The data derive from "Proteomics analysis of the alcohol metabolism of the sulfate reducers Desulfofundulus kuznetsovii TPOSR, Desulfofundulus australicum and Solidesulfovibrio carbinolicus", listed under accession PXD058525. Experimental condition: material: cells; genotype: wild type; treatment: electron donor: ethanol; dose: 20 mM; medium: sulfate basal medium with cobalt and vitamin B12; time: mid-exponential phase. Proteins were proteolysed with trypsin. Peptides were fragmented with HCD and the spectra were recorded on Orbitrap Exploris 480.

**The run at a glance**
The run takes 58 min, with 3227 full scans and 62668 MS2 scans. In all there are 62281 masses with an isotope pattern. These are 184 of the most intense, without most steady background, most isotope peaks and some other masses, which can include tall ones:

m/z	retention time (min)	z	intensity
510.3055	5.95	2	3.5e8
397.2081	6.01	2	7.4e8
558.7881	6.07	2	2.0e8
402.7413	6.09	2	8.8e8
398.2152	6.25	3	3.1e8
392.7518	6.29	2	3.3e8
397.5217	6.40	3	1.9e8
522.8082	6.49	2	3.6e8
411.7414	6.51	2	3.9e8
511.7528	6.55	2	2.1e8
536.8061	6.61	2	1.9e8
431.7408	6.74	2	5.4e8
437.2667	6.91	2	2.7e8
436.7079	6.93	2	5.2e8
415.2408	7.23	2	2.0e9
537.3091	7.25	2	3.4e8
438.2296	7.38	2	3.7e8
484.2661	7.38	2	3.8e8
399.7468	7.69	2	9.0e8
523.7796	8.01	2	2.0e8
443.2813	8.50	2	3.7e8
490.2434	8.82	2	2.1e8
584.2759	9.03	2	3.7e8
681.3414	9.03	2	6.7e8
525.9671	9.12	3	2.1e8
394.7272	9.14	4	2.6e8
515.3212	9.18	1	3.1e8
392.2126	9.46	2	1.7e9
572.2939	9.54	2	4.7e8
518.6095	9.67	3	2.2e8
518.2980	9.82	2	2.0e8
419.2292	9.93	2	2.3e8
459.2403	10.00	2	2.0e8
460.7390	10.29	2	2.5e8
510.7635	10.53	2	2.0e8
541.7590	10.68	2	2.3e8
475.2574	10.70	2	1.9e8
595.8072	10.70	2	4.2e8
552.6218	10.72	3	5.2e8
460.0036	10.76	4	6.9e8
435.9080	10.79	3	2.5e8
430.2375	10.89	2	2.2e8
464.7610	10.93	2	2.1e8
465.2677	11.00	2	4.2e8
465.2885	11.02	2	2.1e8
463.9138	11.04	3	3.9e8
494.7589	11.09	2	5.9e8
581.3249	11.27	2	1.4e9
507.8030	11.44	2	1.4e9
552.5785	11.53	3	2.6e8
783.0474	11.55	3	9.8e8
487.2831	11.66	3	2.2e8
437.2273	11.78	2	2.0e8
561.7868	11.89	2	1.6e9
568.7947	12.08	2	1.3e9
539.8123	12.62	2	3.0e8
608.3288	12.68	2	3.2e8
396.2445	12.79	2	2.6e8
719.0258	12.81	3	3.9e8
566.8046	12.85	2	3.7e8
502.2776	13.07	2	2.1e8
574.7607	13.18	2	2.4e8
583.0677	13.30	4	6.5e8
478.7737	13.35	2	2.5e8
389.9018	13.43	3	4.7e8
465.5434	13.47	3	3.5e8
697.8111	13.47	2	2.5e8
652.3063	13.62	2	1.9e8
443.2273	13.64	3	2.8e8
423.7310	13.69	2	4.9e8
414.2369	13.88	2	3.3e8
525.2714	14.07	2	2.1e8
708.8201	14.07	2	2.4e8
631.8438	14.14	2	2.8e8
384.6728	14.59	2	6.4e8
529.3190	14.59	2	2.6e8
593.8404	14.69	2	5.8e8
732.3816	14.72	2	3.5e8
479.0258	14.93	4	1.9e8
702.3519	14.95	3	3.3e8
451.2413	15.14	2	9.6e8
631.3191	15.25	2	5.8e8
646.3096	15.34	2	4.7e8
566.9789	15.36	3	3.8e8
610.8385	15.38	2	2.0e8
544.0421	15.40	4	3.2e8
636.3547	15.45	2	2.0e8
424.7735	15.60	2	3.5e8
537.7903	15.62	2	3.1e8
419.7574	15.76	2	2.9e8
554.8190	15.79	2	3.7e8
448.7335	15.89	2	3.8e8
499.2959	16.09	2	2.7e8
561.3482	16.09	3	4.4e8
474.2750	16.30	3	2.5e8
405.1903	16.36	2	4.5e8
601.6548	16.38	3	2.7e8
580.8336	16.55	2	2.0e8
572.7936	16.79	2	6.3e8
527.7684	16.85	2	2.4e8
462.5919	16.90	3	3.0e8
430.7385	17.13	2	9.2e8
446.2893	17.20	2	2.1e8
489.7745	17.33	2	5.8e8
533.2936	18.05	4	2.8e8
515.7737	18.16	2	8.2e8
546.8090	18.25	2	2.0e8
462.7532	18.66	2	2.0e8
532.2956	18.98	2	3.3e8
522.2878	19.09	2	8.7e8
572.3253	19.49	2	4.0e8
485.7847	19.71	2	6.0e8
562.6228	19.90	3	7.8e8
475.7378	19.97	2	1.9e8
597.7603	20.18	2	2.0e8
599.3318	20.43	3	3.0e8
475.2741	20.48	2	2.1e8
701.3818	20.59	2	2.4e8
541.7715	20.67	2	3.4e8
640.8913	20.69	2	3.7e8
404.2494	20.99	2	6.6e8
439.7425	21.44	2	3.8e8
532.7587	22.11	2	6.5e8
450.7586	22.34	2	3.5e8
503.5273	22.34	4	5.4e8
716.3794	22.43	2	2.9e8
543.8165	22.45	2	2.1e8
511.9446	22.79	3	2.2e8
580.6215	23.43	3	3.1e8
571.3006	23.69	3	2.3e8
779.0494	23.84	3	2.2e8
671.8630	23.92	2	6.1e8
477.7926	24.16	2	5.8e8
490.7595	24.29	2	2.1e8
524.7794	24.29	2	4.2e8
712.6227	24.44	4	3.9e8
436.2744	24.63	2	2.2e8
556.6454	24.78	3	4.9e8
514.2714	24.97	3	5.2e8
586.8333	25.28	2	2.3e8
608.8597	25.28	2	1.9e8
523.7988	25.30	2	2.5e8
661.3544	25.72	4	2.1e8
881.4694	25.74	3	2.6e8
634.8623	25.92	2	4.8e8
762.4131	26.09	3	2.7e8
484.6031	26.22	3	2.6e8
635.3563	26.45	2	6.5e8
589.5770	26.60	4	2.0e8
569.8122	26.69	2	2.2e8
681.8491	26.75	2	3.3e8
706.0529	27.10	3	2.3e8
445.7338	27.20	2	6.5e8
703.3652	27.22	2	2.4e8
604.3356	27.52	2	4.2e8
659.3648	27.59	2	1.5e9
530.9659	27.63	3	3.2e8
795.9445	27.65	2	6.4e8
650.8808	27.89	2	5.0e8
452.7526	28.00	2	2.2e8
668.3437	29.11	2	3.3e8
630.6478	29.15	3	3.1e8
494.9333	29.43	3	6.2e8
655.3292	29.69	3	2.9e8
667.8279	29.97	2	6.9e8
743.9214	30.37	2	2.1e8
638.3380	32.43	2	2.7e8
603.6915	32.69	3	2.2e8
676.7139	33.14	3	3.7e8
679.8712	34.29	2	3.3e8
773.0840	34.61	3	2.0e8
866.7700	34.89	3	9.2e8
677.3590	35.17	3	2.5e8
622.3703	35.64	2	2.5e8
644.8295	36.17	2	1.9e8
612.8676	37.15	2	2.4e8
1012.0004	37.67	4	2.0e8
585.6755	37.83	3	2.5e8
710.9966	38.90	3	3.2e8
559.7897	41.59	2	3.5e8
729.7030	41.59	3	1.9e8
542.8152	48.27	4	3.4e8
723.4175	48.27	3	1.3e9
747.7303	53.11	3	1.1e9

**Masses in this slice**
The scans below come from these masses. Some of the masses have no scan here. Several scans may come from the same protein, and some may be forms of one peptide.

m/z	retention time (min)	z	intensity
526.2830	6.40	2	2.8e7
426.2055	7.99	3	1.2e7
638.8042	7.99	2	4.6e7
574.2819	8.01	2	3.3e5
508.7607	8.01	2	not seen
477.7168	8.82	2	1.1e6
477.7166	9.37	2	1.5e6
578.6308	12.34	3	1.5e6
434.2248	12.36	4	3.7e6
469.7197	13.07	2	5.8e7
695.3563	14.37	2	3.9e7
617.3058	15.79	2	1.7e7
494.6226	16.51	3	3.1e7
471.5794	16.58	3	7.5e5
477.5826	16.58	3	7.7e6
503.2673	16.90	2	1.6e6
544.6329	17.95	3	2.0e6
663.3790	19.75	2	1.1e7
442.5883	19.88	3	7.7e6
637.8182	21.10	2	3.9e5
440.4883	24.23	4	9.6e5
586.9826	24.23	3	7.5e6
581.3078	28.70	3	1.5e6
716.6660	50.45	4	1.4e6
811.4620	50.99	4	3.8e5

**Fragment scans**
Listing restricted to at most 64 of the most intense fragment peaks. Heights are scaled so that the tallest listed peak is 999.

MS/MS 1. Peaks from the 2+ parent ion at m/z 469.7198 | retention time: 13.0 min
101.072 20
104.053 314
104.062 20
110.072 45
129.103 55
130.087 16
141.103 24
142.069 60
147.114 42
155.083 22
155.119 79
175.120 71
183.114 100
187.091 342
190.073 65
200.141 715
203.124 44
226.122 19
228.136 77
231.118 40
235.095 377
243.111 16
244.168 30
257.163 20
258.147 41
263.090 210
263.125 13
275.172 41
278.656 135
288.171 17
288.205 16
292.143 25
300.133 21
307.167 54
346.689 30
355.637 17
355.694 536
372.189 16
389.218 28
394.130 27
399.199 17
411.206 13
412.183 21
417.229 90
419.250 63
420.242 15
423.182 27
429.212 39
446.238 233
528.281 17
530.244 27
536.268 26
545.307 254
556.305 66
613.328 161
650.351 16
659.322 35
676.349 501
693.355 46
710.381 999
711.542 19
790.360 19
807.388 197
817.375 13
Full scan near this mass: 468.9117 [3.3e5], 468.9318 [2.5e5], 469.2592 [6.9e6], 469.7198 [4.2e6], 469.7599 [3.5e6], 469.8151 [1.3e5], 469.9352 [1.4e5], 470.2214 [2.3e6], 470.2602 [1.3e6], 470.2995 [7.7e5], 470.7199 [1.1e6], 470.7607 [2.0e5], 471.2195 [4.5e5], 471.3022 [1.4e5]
Explained peaks: y1 +K (147.114), y2 +Q (275.172), y3 +N (389.218), y4 +G (446.238), y5 +V (545.307), y6 +M (676.349), y7 +M (807.388), b2 +MM (263.090), b3 +M (394.130), y1-18 (129.103), y1-17 (130.087), y2-18 (257.163), y2-17 (258.147), y3-17 (372.189), y4-17 (429.212), y5-17 (528.281), y6-17 (659.322), y7-17 (790.360), a2 (235.095), internal GNQ (300.133), internal VGNQ (399.199), immonium Q (101.072), immonium M (104.053)
Plausible peptides:
1) MMMVGNQK | 0.99
Source protein: Uncharacterized protein (C3Y92_08095, A0A4V0YQR2, Solidesulfovibrio carbinolicus)

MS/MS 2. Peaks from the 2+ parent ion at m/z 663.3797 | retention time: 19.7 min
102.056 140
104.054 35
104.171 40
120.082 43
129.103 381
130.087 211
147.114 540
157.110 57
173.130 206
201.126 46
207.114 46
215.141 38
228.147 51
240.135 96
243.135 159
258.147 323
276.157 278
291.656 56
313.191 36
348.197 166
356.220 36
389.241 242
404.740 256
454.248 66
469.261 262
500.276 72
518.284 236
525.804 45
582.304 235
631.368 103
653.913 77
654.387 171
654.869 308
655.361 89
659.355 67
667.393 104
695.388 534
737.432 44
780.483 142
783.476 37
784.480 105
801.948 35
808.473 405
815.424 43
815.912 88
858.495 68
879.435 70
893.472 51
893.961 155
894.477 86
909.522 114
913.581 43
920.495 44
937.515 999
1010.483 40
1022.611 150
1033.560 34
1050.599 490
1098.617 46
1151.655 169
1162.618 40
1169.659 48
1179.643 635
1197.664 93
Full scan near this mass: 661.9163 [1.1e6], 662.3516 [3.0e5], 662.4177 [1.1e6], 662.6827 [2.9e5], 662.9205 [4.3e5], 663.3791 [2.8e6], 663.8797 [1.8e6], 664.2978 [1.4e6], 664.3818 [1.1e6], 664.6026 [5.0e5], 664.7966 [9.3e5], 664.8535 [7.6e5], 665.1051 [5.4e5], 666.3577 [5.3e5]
Explained peaks: y1 +K (147.114), y2 +E (276.157), y3 +L (389.241), y4 +E (518.284), y5 +I (631.368), y9 (1098.617), y10 +A (1169.659), b2 +RA (228.147), b4 +PE (454.248), b5 +Q (582.304), b5(2+) (291.656), b6 +I (695.388), b6(2+) (348.197), b7 +I (808.473), b7(2+) (404.740), b8 +E (937.515), b8(2+) (469.261), b9 +L (1050.599), b9(2+) (525.804), b10 +E (1179.643), y1-18 (129.103), y1-17 (130.087), y2-18 (258.147), y4-18 (500.276), b8-17 (920.495), b10-17 (1162.618), a6 (667.393), a8 (909.522), a9 (1022.611), a10 (1151.655), prec-17(2+) (654.869), internal IE-28 (215.141), internal IE (243.135), internal IIE (356.220), immonium E (102.056)
Plausible peptides:
1) RAPEQIIELEK | 0.99
Source protein: Uncharacterized protein (C3Y92_08095, A0A4V0YQR2, Solidesulfovibrio carbinolicus)

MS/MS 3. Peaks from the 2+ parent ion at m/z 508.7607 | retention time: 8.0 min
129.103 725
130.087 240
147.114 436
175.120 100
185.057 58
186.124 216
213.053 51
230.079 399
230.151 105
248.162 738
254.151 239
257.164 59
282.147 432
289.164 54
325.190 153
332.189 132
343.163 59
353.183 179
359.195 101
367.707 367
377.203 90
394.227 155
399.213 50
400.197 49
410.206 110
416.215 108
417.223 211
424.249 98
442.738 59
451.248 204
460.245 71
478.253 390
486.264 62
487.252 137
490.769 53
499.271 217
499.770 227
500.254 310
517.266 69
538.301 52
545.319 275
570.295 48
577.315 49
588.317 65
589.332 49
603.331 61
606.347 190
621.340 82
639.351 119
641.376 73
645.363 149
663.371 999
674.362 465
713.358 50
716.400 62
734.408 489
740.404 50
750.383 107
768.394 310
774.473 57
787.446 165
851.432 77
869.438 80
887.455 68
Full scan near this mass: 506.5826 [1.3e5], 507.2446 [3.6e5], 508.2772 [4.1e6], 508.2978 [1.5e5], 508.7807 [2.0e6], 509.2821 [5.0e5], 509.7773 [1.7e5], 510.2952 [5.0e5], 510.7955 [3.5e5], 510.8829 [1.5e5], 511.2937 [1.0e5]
Explained peaks: y1 +R (175.120), y2 +N (289.164), y3 +Q (417.223), y4 +K (545.319), y5 +E (674.362), y6 +L (787.446), y6(2+) (394.227), y7(2+) +N (451.248), b2 +DN (230.079), b3 +L (343.163), y3-18 (399.213), y3-17 (400.197), y7-17(2+) (442.738), b2-17 (213.053), prec-17(2+) (500.254)
Plausible peptides:
1) DNLEKQNR | 0.99
Source protein: Uncharacterized protein (C3Y92_08095, A0A4V0YQR2, Solidesulfovibrio carbinolicus)

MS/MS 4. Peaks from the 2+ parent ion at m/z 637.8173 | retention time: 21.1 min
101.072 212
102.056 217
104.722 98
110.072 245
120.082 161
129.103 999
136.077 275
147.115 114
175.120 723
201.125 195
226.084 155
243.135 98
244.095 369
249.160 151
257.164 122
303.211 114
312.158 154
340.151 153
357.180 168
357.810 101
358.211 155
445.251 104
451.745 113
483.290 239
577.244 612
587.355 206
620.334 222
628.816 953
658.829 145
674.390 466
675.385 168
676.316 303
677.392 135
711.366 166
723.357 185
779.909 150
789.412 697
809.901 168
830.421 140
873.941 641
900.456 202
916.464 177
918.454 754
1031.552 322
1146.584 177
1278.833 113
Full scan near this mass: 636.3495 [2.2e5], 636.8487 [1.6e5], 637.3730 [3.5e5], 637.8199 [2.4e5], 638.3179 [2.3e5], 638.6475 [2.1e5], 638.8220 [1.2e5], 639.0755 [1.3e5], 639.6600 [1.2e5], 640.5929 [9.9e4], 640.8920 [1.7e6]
Explained peaks: y1 +R (175.120), y5 (587.355), y6 +S (674.390), y7 +D (789.412), y8 +E (918.454), y9 +I (1031.552), y10 +D (1146.584), b2 +QD (244.095), b3 +I (357.180), y2-17 (257.164), y8-18 (900.456), b2-18 (226.084), b3-17 (340.151), a1 (101.072), prec-18(2+) (628.816), internal IE (243.135), immonium E (102.056)
Plausible peptides:
1) QDIEDSAELVR | 0.99
Source protein: Uncharacterized protein (C3Y92_08095, A0A4V0YQR2, Solidesulfovibrio carbinolicus)

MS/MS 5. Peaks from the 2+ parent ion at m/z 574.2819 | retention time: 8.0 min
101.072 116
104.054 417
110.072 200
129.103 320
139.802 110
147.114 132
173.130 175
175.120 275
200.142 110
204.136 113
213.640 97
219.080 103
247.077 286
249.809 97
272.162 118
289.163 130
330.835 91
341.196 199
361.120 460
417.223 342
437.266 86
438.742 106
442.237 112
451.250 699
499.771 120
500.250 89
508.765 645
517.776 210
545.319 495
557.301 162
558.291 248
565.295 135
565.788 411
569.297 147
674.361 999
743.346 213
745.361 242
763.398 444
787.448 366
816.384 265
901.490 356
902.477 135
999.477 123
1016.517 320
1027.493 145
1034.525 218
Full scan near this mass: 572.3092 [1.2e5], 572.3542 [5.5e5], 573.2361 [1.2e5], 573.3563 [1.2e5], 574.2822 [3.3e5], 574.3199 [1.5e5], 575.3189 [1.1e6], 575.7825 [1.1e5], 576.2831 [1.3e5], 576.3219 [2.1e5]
Compared with scan 3, this peptide measures about 131.04 Da heavier. Recurring here: scan 3's y1, y2, y3, y4, y5, y6 and y7(2+). Shifted by that mass: that scan's b2 to 361.120 (b3 here).
Explained peaks: y1 +R (175.120), y2 +N (289.163), y3 +Q (417.223), y4 +K (545.319), y5 +E (674.361), y6 +L (787.448), y7 +N (901.490), y7(2+) (451.250), y8 +D (1016.517), y8(2+) (508.765), b2 +MD (247.077), b3 +N (361.120), y8-17(2+) (500.250), a2 (219.080), immonium Q (101.072), immonium M (104.054)
Plausible peptides:
1) MDNLEKQNR | 0.99
Source protein: Uncharacterized protein (C3Y92_08095, A0A4V0YQR2, Solidesulfovibrio carbinolicus)

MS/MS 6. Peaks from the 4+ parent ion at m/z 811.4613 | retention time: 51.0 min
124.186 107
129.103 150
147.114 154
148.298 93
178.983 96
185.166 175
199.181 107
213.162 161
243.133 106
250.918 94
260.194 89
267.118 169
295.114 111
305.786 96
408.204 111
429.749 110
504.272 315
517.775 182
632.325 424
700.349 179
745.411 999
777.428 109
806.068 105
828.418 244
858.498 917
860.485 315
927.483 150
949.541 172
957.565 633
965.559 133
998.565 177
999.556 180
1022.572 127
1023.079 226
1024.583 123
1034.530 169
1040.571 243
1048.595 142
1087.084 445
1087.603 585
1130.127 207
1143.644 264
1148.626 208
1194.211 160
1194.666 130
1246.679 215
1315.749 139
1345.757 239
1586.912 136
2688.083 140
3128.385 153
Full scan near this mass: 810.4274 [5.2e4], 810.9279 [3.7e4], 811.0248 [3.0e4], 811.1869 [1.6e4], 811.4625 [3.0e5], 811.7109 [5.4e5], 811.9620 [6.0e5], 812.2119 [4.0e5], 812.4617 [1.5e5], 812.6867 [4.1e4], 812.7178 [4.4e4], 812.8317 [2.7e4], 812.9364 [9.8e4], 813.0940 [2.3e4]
Explained peaks: y1 +K (147.114), y2 +L (260.194), y4 +DE (504.272), y5 +Q (632.325), y6 +L (745.411), y7 +L (858.498), y7(2+) (429.749), y8 +V (957.565), y16(2+) (949.541), y18(2+) +VV (1048.595), y22(3+) (860.485), b2 +MY (295.114), b6 (777.428), b8 +EQ (1034.530), b8(2+) (517.775), b10 +LV (1246.679), b11 +V (1345.757), b13 +LQ (1586.912), b17(2+) (1022.572), b18(2+) +E (1087.084), b19(2+) +I (1143.644), y1-18 (129.103), a2 (267.118), internal LV-28 (185.166), internal LV (213.162), internal IE (243.133), b17(2+) M+1 (1023.079)
Plausible peptides:
1) MYLKQIEQLVVLQKVDDEIVLLQDELK | 0.99
Source protein: Uncharacterized protein (C3Y92_08095, A0A4V0YQR2, Solidesulfovibrio carbinolicus)

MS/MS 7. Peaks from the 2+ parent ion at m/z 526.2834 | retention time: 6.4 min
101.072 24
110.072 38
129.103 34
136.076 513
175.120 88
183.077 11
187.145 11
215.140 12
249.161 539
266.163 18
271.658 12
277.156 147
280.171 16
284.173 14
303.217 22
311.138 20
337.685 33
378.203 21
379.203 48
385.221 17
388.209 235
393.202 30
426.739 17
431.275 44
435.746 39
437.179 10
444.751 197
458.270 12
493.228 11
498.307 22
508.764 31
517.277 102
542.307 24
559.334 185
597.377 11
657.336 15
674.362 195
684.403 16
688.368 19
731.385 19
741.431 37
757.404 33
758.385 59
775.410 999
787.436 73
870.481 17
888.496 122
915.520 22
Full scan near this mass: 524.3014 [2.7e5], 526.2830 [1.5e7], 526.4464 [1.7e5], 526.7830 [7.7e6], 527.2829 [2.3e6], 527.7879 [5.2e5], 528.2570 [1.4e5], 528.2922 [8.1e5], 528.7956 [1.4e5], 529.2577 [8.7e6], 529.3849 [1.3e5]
Explained peaks: y1 +R (175.120), y2 +K (303.217), y3 +Q (431.275), y4 +Q (559.334), y4(2+) (280.171), y5 +D (674.362), y5(2+) (337.685), y6 +T (775.410), y6(2+) (388.209), y7 +L (888.496), y7(2+) (444.751), b2 +YL (277.156), b3 +T (378.203), b4 +D (493.228), y4-17 (542.307), y4-17(2+) (271.658), y5-17 (657.336), y6-18 (757.404), y6-17 (758.385), y6-18(2+) (379.203), y7-18 (870.481), y7-18(2+) (435.746), a2 (249.161), prec-18(2+) (517.277), internal LT-28 (187.145), internal LT (215.140), internal QQK (385.221), immonium Q (101.072), immonium Y (136.076)
Plausible peptides:
1) YLTDQQKR | 0.99
Source protein: Uncharacterized protein (C3Y92_08095, A0A4V0YQR2, Solidesulfovibrio carbinolicus)

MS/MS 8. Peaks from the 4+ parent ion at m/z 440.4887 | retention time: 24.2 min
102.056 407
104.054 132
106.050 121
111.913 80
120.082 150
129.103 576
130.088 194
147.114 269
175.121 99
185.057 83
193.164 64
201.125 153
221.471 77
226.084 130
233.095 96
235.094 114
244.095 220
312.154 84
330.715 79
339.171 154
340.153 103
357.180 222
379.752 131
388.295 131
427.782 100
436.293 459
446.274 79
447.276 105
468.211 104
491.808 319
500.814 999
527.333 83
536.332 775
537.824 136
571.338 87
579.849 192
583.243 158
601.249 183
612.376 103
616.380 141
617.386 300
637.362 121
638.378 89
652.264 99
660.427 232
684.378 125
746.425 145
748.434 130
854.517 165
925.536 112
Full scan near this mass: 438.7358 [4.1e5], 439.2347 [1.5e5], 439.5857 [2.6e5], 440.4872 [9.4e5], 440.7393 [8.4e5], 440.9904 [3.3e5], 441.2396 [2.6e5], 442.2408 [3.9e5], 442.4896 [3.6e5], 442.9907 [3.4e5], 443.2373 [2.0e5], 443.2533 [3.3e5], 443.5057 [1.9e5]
Explained peaks: y1 +K (147.114), y3 +KL (388.295), y6(2+) +VRD (379.752), y7(2+) +L (436.293), y8(2+) +E (500.814), y9(2+) +A (536.332), y10(2+) +S (579.849), y11(2+) +D (637.362), b2 +QD (244.095), b3 +I (357.180), b5 +ED (601.249), y1-18 (129.103), y1-17 (130.088), y7-17(2+) (427.782), y8-18(2+) (491.808), y9-18(2+) (527.333), y10-17(2+) (571.338), b2-18 (226.084), b3-18 (339.171), b3-17 (340.153), b4-18 (468.211), b5-18 (583.243), immonium E (102.056)
Plausible peptides:
1) QDIEDSAELVRDKLK | 0.99
Source protein: Uncharacterized protein (C3Y92_08095, A0A4V0YQR2, Solidesulfovibrio carbinolicus)

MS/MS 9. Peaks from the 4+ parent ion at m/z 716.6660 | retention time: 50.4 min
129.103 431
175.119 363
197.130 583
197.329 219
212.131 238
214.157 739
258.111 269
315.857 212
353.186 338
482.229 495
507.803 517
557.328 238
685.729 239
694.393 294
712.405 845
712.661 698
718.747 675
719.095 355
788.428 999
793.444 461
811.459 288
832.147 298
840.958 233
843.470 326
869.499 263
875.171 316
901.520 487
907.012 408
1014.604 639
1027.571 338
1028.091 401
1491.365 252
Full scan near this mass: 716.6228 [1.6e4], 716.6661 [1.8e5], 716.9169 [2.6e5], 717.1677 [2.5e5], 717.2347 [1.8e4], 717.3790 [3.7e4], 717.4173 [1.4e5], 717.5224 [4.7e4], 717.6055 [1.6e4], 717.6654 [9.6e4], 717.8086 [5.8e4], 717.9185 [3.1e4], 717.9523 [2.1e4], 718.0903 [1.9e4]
Explained peaks: y1 +R (175.119), y6 (788.428), y7 +L (901.520), y8 +L (1014.604), y8(2+) (507.803), y9(2+) +V (557.328), y15(2+) (907.012), y17(2+) +LQ (1027.571), b3-18 (353.186), b4-17 (482.229), b7-17 (793.444), a2 (214.157), prec-17(4+) (712.405), internal EQ (258.111), prec-17(4+) M+1 (712.661)
Plausible peptides:
1) QIEQLVVLQKVDDEIVLLQDELKR | 0.90
Source protein: Uncharacterized protein (C3Y92_08095, A0A4V0YQR2, Solidesulfovibrio carbinolicus)

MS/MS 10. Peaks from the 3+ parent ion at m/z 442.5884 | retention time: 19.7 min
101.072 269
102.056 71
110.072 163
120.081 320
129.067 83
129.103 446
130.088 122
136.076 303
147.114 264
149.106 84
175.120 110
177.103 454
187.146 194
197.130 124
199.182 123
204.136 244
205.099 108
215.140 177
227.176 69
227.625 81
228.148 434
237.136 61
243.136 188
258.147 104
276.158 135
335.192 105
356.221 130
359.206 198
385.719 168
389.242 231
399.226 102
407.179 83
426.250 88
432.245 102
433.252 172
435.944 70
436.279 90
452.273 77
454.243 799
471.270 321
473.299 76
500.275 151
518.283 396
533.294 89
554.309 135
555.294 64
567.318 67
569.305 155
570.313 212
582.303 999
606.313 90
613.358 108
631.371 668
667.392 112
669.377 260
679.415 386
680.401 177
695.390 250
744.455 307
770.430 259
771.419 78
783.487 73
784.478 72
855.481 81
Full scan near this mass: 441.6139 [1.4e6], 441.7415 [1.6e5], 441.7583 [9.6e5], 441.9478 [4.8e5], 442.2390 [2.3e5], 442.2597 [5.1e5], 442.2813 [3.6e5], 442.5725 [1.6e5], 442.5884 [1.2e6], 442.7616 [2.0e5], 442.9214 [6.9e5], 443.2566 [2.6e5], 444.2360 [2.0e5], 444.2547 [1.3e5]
The same neutral mass as scan 2, at another charge and at about the same time. The peaks in common include scan 2's b4, b5, b6, y1, y2, y3, y4 and y5.
Explained peaks: y1 +K (147.114), y2 +E (276.158), y3 +L (389.242), y4 +E (518.283), y5 +I (631.371), y6 +I (744.455), b2 +RA (228.148), b4 +PE (454.243), b4(2+) (227.625), b5 +Q (582.303), b6 +I (695.390), y1-18 (129.103), y1-17 (130.088), y2-18 (258.147), y4-18 (500.275), y5-18 (613.358), y7-17 (855.481), a4 (426.250), a5 (554.309), a6 (667.392), internal II-28 (199.182), internal IE-28 (215.140), internal II (227.176), internal IE (243.136), internal IIE (356.221), immonium Q (101.072), immonium E (102.056)
Plausible peptides:
1) RAPEQIIELEK | 0.99
Source protein: Uncharacterized protein (C3Y92_08095, A0A4V0YQR2, Solidesulfovibrio carbinolicus)

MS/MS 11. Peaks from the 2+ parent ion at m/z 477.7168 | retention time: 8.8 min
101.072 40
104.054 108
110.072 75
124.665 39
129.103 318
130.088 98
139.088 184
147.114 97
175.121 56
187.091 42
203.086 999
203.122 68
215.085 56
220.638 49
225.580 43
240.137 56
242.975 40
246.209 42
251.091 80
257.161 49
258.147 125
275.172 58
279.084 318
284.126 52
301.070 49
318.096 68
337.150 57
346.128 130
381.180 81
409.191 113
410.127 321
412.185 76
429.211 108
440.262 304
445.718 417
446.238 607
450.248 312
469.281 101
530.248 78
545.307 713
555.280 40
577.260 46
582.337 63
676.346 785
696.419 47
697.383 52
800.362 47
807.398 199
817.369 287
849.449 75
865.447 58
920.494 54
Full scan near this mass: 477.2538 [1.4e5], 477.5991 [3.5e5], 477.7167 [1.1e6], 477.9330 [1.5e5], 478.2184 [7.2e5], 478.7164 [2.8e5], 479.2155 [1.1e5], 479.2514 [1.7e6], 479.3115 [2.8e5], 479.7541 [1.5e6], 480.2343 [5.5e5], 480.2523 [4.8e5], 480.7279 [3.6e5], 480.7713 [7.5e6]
Compared with scan 1, this peptide measures about 15.99 Da heavier. Recurring here: scan 1's y1, y2, y4, y5 and y6. Shifted by that mass: scan 1's b2 to 279.084, b3 to 410.127.
Explained peaks: y1 +K (147.114), y2 +Q (275.172), y4 +GN (446.238), y5 +V (545.307), y6 +M (676.346), b2 +M[Oxidation]M (279.084), b3 +M (410.127), y1-18 (129.103), y1-17 (130.088), y2-18 (257.161), y2-17 (258.147), y4-17 (429.211), b2-64 (215.085), b3-64 (346.128), a2 (251.091), prec-64(2+) (445.718), immonium Q (101.072), immonium M (104.054)
Plausible peptides:
1) M[Oxidation]MMVGNQK | 0.90
2) MM[Oxidation]MVGNQK | 0.05
The fragments leave the site open.
Source protein: Uncharacterized protein (C3Y92_08095, A0A4V0YQR2, Solidesulfovibrio carbinolicus)
Probable second peptide in the scan: KAAPTPPADAAPAPR/3 at m/z 477.60, with y1 (175.121), y4 (440.262), b5 (469.281), y6 (582.337), b9 (849.449), b10 (920.494)

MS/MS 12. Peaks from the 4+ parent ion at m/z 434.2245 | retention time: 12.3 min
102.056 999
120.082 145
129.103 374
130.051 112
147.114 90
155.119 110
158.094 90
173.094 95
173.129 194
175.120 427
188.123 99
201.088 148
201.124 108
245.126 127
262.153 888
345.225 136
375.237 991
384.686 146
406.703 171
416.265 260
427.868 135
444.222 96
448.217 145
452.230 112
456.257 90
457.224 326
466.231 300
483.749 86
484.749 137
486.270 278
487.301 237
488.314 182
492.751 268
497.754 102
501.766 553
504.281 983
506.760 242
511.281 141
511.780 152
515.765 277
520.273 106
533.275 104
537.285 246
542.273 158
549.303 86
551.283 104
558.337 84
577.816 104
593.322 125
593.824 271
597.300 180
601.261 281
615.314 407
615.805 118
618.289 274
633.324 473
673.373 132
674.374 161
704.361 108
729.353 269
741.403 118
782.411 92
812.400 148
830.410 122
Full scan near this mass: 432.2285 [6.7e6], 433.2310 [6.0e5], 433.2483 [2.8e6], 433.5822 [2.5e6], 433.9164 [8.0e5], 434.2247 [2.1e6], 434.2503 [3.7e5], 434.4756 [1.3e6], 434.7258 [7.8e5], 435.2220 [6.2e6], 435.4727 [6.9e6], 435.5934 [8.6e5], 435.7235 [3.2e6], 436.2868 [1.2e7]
Explained peaks: y1 +R (175.120), y2 +S (262.153), y3 +L (375.237), y3(2+) (188.123), y4 +E (504.281), y5 +E (633.324), y6 +A (704.361), b5 (601.261), b6 +K (729.353), b7 +T (830.410), b8(2+) +T (466.231), b9(2+) +V (515.765), b10(2+) +A (551.283), b11(2+) +E (615.805), y1-17 (158.094), y2-17 (245.126), y4-18 (486.270), y5-18 (615.314), b7-18 (812.400), b7-18(2+) (406.703), b8-18(2+) (457.224), b9-18(2+) (506.760), b10-18(2+) (542.273), internal AE-28 (173.094), internal TV-28 (173.129), internal AE (201.088), internal TV (201.124), immonium E (102.056)
Plausible peptides:
1) GREEEKTTVAEELSR | 0.99
Source protein: Uncharacterized protein (C3Y92_08095, A0A4V0YQR2, Solidesulfovibrio carbinolicus)
Probable second peptide in the scan: KAPGTGIDAAAVAR/3 at m/z 433.25, with y3 (345.225), y4 (416.265), y5 (487.301), y6 (558.337)

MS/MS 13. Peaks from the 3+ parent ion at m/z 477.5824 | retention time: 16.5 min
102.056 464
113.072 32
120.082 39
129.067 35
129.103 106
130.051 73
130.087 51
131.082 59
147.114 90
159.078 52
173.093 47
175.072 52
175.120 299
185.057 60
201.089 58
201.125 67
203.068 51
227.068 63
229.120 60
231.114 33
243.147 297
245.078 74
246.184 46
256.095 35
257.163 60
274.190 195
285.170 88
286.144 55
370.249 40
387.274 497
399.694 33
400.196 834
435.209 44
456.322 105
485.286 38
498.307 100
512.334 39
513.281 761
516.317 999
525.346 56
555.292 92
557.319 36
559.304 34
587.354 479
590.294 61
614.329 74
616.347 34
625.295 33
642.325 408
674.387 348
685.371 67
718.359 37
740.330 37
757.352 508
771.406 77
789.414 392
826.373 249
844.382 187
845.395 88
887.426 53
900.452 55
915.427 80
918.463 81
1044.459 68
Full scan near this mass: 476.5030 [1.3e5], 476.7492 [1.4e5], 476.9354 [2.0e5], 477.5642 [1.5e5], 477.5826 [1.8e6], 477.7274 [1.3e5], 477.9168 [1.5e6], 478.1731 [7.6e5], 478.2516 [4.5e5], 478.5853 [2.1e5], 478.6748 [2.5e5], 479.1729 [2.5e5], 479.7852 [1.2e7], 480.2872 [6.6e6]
Against scan 4, the neutral mass is about 156.11 Da heavier. The peaks in common include that scan's y1, y5, y6, y7 and y8. Moved by the same mass: that scan's b2 to 400.196 (b3 here), b3 to 513.281 (b4 here).
Explained peaks: y1 +R (175.120), y2 +V (274.190), y3 +L (387.274), y4 +E (516.317), y5 +A (587.354), y6 +S (674.387), y7 +D (789.414), y8 +E (918.463), b2 +RQ (285.170), b3 +D (400.196), b4 +I (513.281), b5 +E (642.325), b6 +D (757.352), b7 +S (844.382), b8 +A (915.427), b9 +E (1044.459), y2-17 (257.163), y3-17 (370.249), y4-18 (498.307), y7-18 (771.406), y8-18 (900.452), b5-17 (625.295), b6-17 (740.330), b7-18 (826.373), a4 (485.286), a5 (614.329), a8 (887.426), internal SA-28 (131.082), internal SA (159.078), internal AE-28 (173.093), internal DS-28 (175.072), internal DS-18 (185.057), internal AE (201.089), internal DI-28 (201.125), internal DS (203.068), internal ED-18 (227.068), internal DI (229.120), internal ED (245.078), immonium E (102.056)
Plausible peptides:
1) RQDIEDSAELVR | 0.99
Source protein: Uncharacterized protein (C3Y92_08095, A0A4V0YQR2, Solidesulfovibrio carbinolicus)

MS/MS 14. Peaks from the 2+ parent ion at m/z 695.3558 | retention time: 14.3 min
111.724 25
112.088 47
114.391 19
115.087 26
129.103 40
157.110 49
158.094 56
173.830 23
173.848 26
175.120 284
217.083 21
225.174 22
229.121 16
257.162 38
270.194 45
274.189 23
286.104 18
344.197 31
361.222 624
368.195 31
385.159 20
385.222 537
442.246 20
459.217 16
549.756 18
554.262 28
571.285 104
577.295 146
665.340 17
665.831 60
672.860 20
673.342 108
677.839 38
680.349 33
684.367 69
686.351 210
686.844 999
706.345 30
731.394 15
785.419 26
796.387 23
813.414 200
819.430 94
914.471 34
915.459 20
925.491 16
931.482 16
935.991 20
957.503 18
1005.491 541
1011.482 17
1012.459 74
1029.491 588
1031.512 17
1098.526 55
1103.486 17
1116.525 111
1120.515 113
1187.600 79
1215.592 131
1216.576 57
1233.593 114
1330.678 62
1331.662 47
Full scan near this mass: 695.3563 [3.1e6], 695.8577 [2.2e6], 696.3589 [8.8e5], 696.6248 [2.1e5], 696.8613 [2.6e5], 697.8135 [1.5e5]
Explained peaks: y1 +R (175.120), y2 +V (274.189), y3 +S (361.222), y5 +TD (577.295), y6 +E (706.345), y7 +I (819.430), y9 +GE (1005.491), y10 +D (1120.515), y11 +L (1233.593), b2 +RL (270.194), b3 +D (385.222), b4 +G (442.246), b5 +E (571.285), b6 +I (684.367), b7 +E (813.414), b8 +T (914.471), b9 +D (1029.491), b10 +S (1116.525), b11 +V (1215.592), y1-18 (157.110), y1-17 (158.094), y2-17 (257.162), y3-17 (344.197), y4-17 (459.217), y10-17 (1103.486), y11-17 (1216.576), b3-17 (368.195), b5-17 (554.262), b7-17 (796.387), b9-18 (1011.482), b9-17 (1012.459), b10-18(2+) (549.756), a7 (785.419), a11 (1187.600), prec-18(2+) (686.351), prec-17(2+) (686.844), internal TD (217.083), internal LD (229.121), immonium R-17 (112.088)
Plausible peptides:
1) RLDGEIETDSVR | 0.99
Source protein: Uncharacterized protein (C3Y92_08095, A0A4V0YQR2, Solidesulfovibrio carbinolicus)

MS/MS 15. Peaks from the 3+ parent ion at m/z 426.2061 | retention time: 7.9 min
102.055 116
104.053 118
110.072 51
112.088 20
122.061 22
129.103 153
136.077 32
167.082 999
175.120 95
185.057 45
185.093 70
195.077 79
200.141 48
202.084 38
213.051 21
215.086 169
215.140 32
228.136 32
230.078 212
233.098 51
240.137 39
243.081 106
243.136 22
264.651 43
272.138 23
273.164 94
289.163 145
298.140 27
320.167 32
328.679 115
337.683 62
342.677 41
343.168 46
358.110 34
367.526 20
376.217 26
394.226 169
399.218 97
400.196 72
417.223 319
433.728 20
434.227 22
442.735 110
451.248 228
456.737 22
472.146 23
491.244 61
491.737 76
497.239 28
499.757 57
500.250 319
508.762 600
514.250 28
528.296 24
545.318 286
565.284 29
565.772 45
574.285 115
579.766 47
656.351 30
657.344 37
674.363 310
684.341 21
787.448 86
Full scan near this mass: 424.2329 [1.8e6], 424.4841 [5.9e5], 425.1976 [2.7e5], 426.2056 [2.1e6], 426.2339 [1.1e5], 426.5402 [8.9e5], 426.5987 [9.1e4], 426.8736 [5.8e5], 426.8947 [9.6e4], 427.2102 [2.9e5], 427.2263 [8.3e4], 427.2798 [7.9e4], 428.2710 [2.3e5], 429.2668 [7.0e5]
Compared with scan 5, the neutral mass is about 129.05 Da heavier. Recurring here: scan 5's y1, y2, y3, y4, y5, y6, y7(2+) and y8(2+).
Explained peaks: y1 +R (175.120), y2 +N (289.163), y3 +Q (417.223), y4 +K (545.318), y4(2+) (273.164), y5 +E (674.363), y5(2+) (337.683), y6 +L (787.448), y6(2+) (394.226), y7(2+) +N (451.248), y8(2+) +D (508.762), y9(2+) +M (574.285), y2-17 (272.138), y3-17 (400.196), y4-17 (528.296), y4-17(2+) (264.651), y5-18 (656.351), y5-18(2+) (328.679), y7-17(2+) (442.735), y8-18(2+) (499.757), y8-17(2+) (500.250), y9-18(2+) (565.284), y9-17(2+) (565.772), b2-18 (243.081), b3-18 (358.110), a1 (102.055), a2 (233.098), internal NL-28 (200.141), internal DN-28 (202.084), internal LE-28 (215.140), internal NL (228.136), internal DN (230.078), internal LE (243.136), immonium M (104.053), immonium R-17 (112.088)
Plausible peptides:
1) EMDNLEKQNR | 0.99
Source protein: Uncharacterized protein (C3Y92_08095, A0A4V0YQR2, Solidesulfovibrio carbinolicus)

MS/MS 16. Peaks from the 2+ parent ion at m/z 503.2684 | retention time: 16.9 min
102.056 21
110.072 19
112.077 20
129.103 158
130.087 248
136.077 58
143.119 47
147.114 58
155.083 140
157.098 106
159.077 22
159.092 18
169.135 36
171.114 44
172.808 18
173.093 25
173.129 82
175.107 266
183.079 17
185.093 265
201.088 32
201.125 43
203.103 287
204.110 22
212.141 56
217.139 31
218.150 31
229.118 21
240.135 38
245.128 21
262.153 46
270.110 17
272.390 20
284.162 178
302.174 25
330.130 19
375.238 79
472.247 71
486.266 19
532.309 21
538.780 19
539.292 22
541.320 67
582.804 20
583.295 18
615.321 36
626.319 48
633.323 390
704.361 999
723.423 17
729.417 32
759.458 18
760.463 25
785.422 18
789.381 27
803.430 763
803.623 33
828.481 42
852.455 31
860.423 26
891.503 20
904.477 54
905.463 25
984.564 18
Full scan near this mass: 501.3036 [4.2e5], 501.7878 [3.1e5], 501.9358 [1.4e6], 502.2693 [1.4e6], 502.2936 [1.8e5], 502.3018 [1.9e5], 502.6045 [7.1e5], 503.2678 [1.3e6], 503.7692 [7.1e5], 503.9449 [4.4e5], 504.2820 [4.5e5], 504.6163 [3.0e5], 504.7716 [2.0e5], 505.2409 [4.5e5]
Against scan 12, the neutral mass is about 728.35 Da lighter. Shared peaks include scan 12's y2, y3, y5 and y6.
Explained peaks: y2 +SR (262.153), y3 +L (375.238), y5 +EE (633.323), y6 +A (704.361), y7 +V (803.430), y8 +T (904.477), b2 +TT (203.103), b3 +V (302.174), y2-17 (245.128), y4-18 (486.266), y7-18 (785.422), b2-18 (185.093), b3-18 (284.162), a2 (175.107), internal VA-28 (143.119), internal VA (171.114), internal AE-28 (173.093), internal TV-28 (173.129), internal AE-18 (183.079), internal AE (201.088), internal TV (201.125), internal AEE (330.130), immonium E (102.056)
Plausible peptides:
1) TTVAEELSR | 0.99
Source protein: Uncharacterized protein (C3Y92_08095, A0A4V0YQR2, Solidesulfovibrio carbinolicus)

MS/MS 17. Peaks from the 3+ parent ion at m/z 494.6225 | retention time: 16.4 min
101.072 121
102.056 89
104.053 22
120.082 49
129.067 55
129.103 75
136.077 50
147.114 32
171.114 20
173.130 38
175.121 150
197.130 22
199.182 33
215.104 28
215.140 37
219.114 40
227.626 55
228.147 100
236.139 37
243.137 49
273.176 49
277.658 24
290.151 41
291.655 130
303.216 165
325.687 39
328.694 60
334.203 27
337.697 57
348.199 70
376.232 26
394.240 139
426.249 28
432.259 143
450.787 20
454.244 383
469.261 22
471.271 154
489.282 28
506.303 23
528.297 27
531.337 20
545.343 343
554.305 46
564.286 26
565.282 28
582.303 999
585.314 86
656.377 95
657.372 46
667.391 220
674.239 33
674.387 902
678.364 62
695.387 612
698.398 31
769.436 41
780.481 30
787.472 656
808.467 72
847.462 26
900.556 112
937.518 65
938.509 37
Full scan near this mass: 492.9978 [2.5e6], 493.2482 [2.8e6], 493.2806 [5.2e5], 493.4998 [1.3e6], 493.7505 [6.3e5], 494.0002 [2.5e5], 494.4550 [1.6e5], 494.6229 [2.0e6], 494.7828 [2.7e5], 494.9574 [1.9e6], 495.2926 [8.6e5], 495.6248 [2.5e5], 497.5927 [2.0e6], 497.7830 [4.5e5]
Against scan 2, this peptide measures about 156.10 Da heavier. The peaks in common include scan 2's b4, b5, b5(2+), b6, b6(2+), b7, b8 and b8(2+). Moved by the same mass: that scan's y1 to 303.216 (y2 here), y2 to 432.259 (y3 here), y3 to 545.343 (y4 here), y4 to 674.387 (y5 here), y5 to 787.472 (y6 here).
Explained peaks: y1 +R (175.121), y2 +K (303.216), y3 +E (432.259), y4 +L (545.343), y4(2+) (273.176), y5 +E (674.387), y5(2+) (337.697), y6 +I (787.472), y6(2+) (394.240), y7 +I (900.556), y7(2+) (450.787), b2 +RA (228.147), b4 +PE (454.244), b4(2+) (227.626), b5 +Q (582.303), b5(2+) (291.655), b6 +I (695.387), b6(2+) (348.199), b7 +I (808.467), b8 +E (937.518), b8(2+) (469.261), y5-18 (656.377), y5-18(2+) (328.694), y8-17(2+) (506.303), b4-17(2+) (219.114), b5-17 (565.282), b6-17 (678.364), a4 (426.249), a5 (554.305), a6 (667.391), a7 (780.481), internal IE-28 (215.140), internal IE (243.137), immonium Q (101.072), immonium E (102.056)
Plausible peptides:
1) RAPEQIIELEKR | 0.99
Source protein: Uncharacterized protein (C3Y92_08095, A0A4V0YQR2, Solidesulfovibrio carbinolicus)

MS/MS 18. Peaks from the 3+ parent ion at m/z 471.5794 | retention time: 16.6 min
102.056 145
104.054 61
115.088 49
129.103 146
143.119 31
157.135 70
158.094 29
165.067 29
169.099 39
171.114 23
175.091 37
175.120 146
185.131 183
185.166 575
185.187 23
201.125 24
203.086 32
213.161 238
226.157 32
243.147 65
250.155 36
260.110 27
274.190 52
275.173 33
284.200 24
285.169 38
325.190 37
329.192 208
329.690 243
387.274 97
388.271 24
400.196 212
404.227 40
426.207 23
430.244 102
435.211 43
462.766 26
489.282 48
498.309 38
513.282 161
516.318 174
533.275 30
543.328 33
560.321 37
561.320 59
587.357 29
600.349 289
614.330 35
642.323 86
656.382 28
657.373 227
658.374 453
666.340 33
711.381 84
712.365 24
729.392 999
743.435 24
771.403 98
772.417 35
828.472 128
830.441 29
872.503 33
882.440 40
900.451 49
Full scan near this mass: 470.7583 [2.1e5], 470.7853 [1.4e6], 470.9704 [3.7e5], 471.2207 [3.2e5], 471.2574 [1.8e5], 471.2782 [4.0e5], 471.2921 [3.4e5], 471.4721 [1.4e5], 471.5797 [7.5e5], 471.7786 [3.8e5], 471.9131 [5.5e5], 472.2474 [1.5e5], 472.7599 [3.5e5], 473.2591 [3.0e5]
Against scan 13, this peptide measures about 18.01 Da lighter. Shared peaks include scan 13's b3, b4, b5, y1, y2, y3, y4 and y5. Moved by the same mass: scan 13's y6 to 656.382, y7 to 771.403, y8 to 900.451.
Explained peaks: y1 +R (175.120), y2 +V (274.190), y3 +L (387.274), y4 +E (516.318), y5 +A (587.357), y6 +S[Dehydrated] (656.382), y7 +D (771.403), y8 +E (900.451), b2 +RQ (285.169), b3 +D (400.196), b4 +I (513.282), b5 +E (642.323), y1-17 (158.094), y4-18 (498.309), y8-18 (882.440), a5 (614.330), immonium E (102.056)
Plausible peptides:
1) RQDIEDS[Dehydrated]AELVR | 0.60
2) RQDIED[Dehydrated]SAELVR | 0.30
The fragments leave the site open.
Source protein: Uncharacterized protein (C3Y92_08095, A0A4V0YQR2, Solidesulfovibrio carbinolicus)

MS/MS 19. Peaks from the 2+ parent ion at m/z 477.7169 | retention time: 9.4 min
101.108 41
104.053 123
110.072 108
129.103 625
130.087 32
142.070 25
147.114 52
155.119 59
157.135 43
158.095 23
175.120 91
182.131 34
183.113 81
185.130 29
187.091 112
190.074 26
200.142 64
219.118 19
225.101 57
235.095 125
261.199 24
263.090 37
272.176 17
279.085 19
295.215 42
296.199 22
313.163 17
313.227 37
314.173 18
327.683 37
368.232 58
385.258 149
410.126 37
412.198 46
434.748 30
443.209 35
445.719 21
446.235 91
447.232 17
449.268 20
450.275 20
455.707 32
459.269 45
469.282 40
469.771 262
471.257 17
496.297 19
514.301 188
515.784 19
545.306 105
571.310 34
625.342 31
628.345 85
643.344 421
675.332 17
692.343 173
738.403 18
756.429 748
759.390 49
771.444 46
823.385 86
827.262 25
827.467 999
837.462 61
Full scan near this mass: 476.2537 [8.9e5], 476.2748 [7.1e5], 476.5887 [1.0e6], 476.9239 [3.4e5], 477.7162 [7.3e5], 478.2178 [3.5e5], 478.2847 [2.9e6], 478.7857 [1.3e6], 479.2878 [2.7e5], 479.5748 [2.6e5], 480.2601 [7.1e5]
The same precursor as scan 11. A modification may sit on another residue here, which would move the fragments between the two sites. The peaks in common include that scan's b3, y1, y4 and y5.
Explained peaks: y1 +K (147.114), y4 +GNQ (446.235), y5 +V (545.306), y6 +M[Oxidation] (692.343), y7 +M (823.385), y7(2+) (412.198), b2 +MM (263.090), b3 +M[Oxidation] (410.126), y1-18 (129.103), y1-17 (130.087), y6-64 (628.345), y7-64 (759.390), a2 (235.095), prec-64(2+) (445.719), immonium K (101.108), immonium M (104.053)
Plausible peptides:
1) MMM[Oxidation]VGNQK | 0.90
Source protein: Uncharacterized protein (C3Y92_08095, A0A4V0YQR2, Solidesulfovibrio carbinolicus)

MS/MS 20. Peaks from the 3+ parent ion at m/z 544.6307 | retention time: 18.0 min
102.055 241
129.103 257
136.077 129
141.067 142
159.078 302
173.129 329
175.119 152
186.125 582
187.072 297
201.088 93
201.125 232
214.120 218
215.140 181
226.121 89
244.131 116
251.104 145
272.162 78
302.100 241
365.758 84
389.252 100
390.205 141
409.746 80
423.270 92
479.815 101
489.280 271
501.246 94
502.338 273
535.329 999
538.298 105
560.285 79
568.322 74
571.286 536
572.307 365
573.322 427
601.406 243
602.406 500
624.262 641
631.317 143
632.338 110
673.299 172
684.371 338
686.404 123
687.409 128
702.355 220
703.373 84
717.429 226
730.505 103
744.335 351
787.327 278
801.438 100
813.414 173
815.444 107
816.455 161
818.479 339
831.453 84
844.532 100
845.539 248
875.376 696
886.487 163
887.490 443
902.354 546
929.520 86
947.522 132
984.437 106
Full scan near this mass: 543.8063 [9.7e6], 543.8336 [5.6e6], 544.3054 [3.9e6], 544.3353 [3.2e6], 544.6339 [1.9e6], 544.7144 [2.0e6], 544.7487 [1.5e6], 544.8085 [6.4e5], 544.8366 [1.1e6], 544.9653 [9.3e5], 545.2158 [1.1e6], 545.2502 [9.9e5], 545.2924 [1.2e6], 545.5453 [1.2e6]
Explained peaks: y5 (602.406), y6 +D (717.429), y7 +T (818.479), y7(2+) (409.746), y8 +E (947.522), b5 (571.286), b6 +I (684.371), b7 +E (813.414), y1-18 (129.103), prec-18(3+) (538.298), immonium E (102.055)
Plausible peptides:
1) RLDGEIETDSVRLK with an M+1 precursor | 0.80
Source protein: Uncharacterized protein (C3Y92_08095, A0A4V0YQR2, Solidesulfovibrio carbinolicus), if the peptide is right

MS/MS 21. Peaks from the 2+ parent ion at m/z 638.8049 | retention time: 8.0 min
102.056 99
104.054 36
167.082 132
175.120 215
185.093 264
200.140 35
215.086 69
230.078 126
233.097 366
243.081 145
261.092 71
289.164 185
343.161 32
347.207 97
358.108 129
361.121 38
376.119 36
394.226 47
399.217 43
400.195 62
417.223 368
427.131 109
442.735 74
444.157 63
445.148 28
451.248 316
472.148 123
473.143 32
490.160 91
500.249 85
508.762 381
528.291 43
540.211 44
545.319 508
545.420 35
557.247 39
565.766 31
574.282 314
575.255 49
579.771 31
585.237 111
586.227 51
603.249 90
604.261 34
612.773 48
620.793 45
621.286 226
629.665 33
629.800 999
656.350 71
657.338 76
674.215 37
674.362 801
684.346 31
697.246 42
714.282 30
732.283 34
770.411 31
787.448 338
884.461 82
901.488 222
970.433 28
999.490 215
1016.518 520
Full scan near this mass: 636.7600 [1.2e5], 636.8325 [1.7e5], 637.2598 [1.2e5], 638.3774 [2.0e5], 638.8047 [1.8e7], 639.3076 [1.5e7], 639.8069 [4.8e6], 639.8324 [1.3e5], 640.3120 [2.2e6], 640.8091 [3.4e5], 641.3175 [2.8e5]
Same neutral mass as scan 15, at another charge and at about the same time. The peaks in common include that scan's y3, y4, y5, y6, y6(2+), y7(2+), y8(2+) and y9(2+).
Explained peaks: y1 +R (175.120), y2 +N (289.164), y3 +Q (417.223), y4 +K (545.319), y5 +E (674.362), y6 +L (787.448), y6(2+) (394.226), y7 +N (901.488), y7(2+) (451.248), y8 +D (1016.518), y8(2+) (508.762), y9(2+) +M (574.282), b2 +EM (261.092), b3 +D (376.119), b4 +N (490.160), b5 +L (603.249), y3-17 (400.195), y4-17 (528.291), y5-18 (656.350), y5-17 (657.338), y7-17 (884.461), y7-17(2+) (442.735), y8-17 (999.490), y8-17(2+) (500.249), y9-17(2+) (565.766), b2-18 (243.081), b3-18 (358.108), b4-18 (472.148), b5-18 (585.237), b6-18 (714.282), b8-18 (970.433), a1 (102.056), a2 (233.097), a5 (575.255), prec-18(2+) (629.800), internal DN (230.078), internal DNL (343.161), internal MDN (361.121), immonium M (104.054)
Plausible peptides:
1) EMDNLEKQNR | 0.99
Source protein: Uncharacterized protein (C3Y92_08095, A0A4V0YQR2, Solidesulfovibrio carbinolicus)

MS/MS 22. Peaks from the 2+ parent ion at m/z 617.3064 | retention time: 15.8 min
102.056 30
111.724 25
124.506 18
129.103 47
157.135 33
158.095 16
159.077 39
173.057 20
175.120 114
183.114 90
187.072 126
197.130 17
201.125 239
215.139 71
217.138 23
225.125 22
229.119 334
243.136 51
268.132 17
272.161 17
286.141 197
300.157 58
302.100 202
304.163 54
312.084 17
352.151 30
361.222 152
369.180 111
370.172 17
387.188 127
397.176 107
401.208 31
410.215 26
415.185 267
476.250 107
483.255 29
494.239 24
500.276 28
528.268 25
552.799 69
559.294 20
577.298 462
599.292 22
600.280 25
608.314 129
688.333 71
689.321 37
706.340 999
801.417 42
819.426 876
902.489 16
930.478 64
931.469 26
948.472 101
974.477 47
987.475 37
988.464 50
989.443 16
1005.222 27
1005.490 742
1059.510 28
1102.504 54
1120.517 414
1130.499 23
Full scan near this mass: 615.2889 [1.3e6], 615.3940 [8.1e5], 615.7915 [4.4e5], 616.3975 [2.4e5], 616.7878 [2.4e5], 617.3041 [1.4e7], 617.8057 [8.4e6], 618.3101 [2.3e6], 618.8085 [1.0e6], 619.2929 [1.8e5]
Relative to scan 14, this peptide measures about 156.10 Da lighter. Recurring here: scan 14's y1, y3, y5, y6, y7, y9 and y10. Shifted by that mass: that scan's b3 to 229.119 (b2 here), b4 to 286.141 (b3 here), b5 to 415.185 (b4 here), b6 to 528.268 (b5 here).
Explained peaks: y1 +R (175.120), y3 +SV (361.222), y4 +D (476.250), y5 +T (577.298), y6 +E (706.340), y7 +I (819.426), y7(2+) (410.215), y8 +E (948.472), y9 +G (1005.490), y10 +D (1120.517), b2 +LD (229.119), b3 +G (286.141), b4 +E (415.185), b5 +I (528.268), y1-17 (158.095), y6-18 (688.333), y6-17 (689.321), y7-18 (801.417), y7-18(2+) (401.208), y9-18 (987.475), y9-17 (988.464), y9-18(2+) (494.239), y10-18 (1102.504), b3-18 (268.132), b4-18 (397.176), a2 (201.125), a4 (387.188), a5 (500.276), internal GE-28 (159.077), internal DG (173.057), internal GE (187.072), internal EI-28 (215.139), internal EI-18 (225.125), internal EI (243.136), internal GEI (300.157), internal DGE (302.100), immonium E (102.056)
Plausible peptides:
1) LDGEIETDSVR | 0.99
Source protein: Uncharacterized protein (C3Y92_08095, A0A4V0YQR2, Solidesulfovibrio carbinolicus)

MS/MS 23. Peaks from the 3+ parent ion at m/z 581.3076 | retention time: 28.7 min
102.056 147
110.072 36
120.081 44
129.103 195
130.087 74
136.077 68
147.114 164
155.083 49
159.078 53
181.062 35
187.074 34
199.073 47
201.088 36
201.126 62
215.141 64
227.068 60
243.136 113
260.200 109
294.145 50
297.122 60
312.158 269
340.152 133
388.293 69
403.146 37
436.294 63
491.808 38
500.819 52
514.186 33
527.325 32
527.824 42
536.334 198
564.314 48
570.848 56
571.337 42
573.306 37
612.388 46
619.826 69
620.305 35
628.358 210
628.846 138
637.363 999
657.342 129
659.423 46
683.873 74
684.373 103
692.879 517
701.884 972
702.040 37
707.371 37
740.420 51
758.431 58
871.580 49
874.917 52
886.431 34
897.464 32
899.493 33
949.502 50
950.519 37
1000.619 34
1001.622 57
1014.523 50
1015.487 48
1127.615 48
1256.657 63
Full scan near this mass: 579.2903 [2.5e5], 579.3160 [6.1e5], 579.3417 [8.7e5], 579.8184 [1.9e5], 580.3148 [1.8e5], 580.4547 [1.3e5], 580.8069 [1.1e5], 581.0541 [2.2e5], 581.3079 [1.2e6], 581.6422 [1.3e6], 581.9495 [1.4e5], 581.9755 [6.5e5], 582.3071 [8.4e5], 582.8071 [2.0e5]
Relative to scan 8, this peptide measures about 17.02 Da lighter. The peaks in common include scan 8's y1, y3, y7(2+), y8(2+), y9(2+) and y11(2+). Moved by the same mass: scan 8's b2 to 227.068, b3 to 340.152.
Explained peaks: y1 +K (147.114), y2 +L (260.200), y3 +K (388.293), y5 +RD (659.423), y7 +LV (871.580), y7(2+) (436.294), y8 +E (1000.619), y8(2+) (500.819), y9(2+) +A (536.334), y11(2+) +DS (637.363), y12(2+) +E (701.884), y13(2+) +I (758.431), b2 +[Gln->pyro-Glu]-QD (227.068), b3 +I (340.152), b11(2+) (620.305), y1-18 (129.103), y1-17 (130.087), y8-18(2+) (491.808), y9-18(2+) (527.325), y9-17(2+) (527.824), y10-18(2+) (570.848), y10-17(2+) (571.337), y11-18(2+) (628.358), y11-17(2+) (628.846), y12-18(2+) (692.879), a2 (199.073), a3 (312.158), internal SA (159.078), internal AE (201.088), internal IE-28 (215.141), internal IE (243.136), internal EDSA (403.146), immonium E (102.056)
Plausible peptides:
1) [Gln->pyro-Glu]-QDIEDSAELVRDKLK | 0.99
Source protein: Uncharacterized protein (C3Y92_08095, A0A4V0YQR2, Solidesulfovibrio carbinolicus)

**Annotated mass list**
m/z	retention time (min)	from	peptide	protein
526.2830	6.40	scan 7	YLTDQQKR	Uncharacterized protein (A0A4V0YQR2)
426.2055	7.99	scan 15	EMDNLEKQNR	Uncharacterized protein (A0A4V0YQR2)
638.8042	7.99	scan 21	EMDNLEKQNR	Uncharacterized protein (A0A4V0YQR2)
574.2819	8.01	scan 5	MDNLEKQNR	Uncharacterized protein (A0A4V0YQR2)
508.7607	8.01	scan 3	DNLEKQNR	Uncharacterized protein (A0A4V0YQR2)
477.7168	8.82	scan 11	M[Oxidation]MMVGNQK (site uncertain)	Uncharacterized protein (A0A4V0YQR2)
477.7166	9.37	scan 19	MMM[Oxidation]VGNQK	Uncharacterized protein (A0A4V0YQR2)
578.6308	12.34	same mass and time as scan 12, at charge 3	GREEEKTTVAEELSR	Uncharacterized protein (A0A4V0YQR2)
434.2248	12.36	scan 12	GREEEKTTVAEELSR	Uncharacterized protein (A0A4V0YQR2)
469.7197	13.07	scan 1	MMMVGNQK	Uncharacterized protein (A0A4V0YQR2)
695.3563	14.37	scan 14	RLDGEIETDSVR	Uncharacterized protein (A0A4V0YQR2)
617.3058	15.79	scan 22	LDGEIETDSVR	Uncharacterized protein (A0A4V0YQR2)
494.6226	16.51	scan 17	RAPEQIIELEKR	Uncharacterized protein (A0A4V0YQR2)
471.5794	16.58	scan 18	RQDIEDS[Dehydrated]AELVR (site uncertain)	Uncharacterized protein (A0A4V0YQR2)
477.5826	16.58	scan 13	RQDIEDSAELVR	Uncharacterized protein (A0A4V0YQR2)
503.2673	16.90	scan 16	TTVAEELSR	Uncharacterized protein (A0A4V0YQR2)
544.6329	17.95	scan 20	RLDGEIETDSVRLK with an M+1 precursor (uncertain)	Uncharacterized protein (A0A4V0YQR2), if the peptide is right
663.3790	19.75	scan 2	RAPEQIIELEK	Uncharacterized protein (A0A4V0YQR2)
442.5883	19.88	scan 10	RAPEQIIELEK	Uncharacterized protein (A0A4V0YQR2)
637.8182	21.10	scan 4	QDIEDSAELVR	Uncharacterized protein (A0A4V0YQR2)
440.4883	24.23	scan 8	QDIEDSAELVRDKLK	Uncharacterized protein (A0A4V0YQR2)
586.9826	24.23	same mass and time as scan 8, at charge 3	QDIEDSAELVRDKLK	Uncharacterized protein (A0A4V0YQR2)
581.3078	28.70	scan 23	[Gln->pyro-Glu]-QDIEDSAELVRDKLK	Uncharacterized protein (A0A4V0YQR2)
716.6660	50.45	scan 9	QIEQLVVLQKVDDEIVLLQDELKR	Uncharacterized protein (A0A4V0YQR2)
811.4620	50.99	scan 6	MYLKQIEQLVVLQKVDDEIVLLQDELK	Uncharacterized protein (A0A4V0YQR2)

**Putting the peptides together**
- Scans 1, 2, 3, 4, 5, 6, 7, 8, 9, 10, 11, 12, 13, 14, 15, 16, 17, 18, 19, 21, 22 and 23: 16 peptides of Uncharacterized protein (C3Y92_08095, A0A4V0YQR2, Solidesulfovibrio carbinolicus). These scans cover residues 1-74, 82-89 and 97-121 of its 253 residues. Scan 20 may belong here too.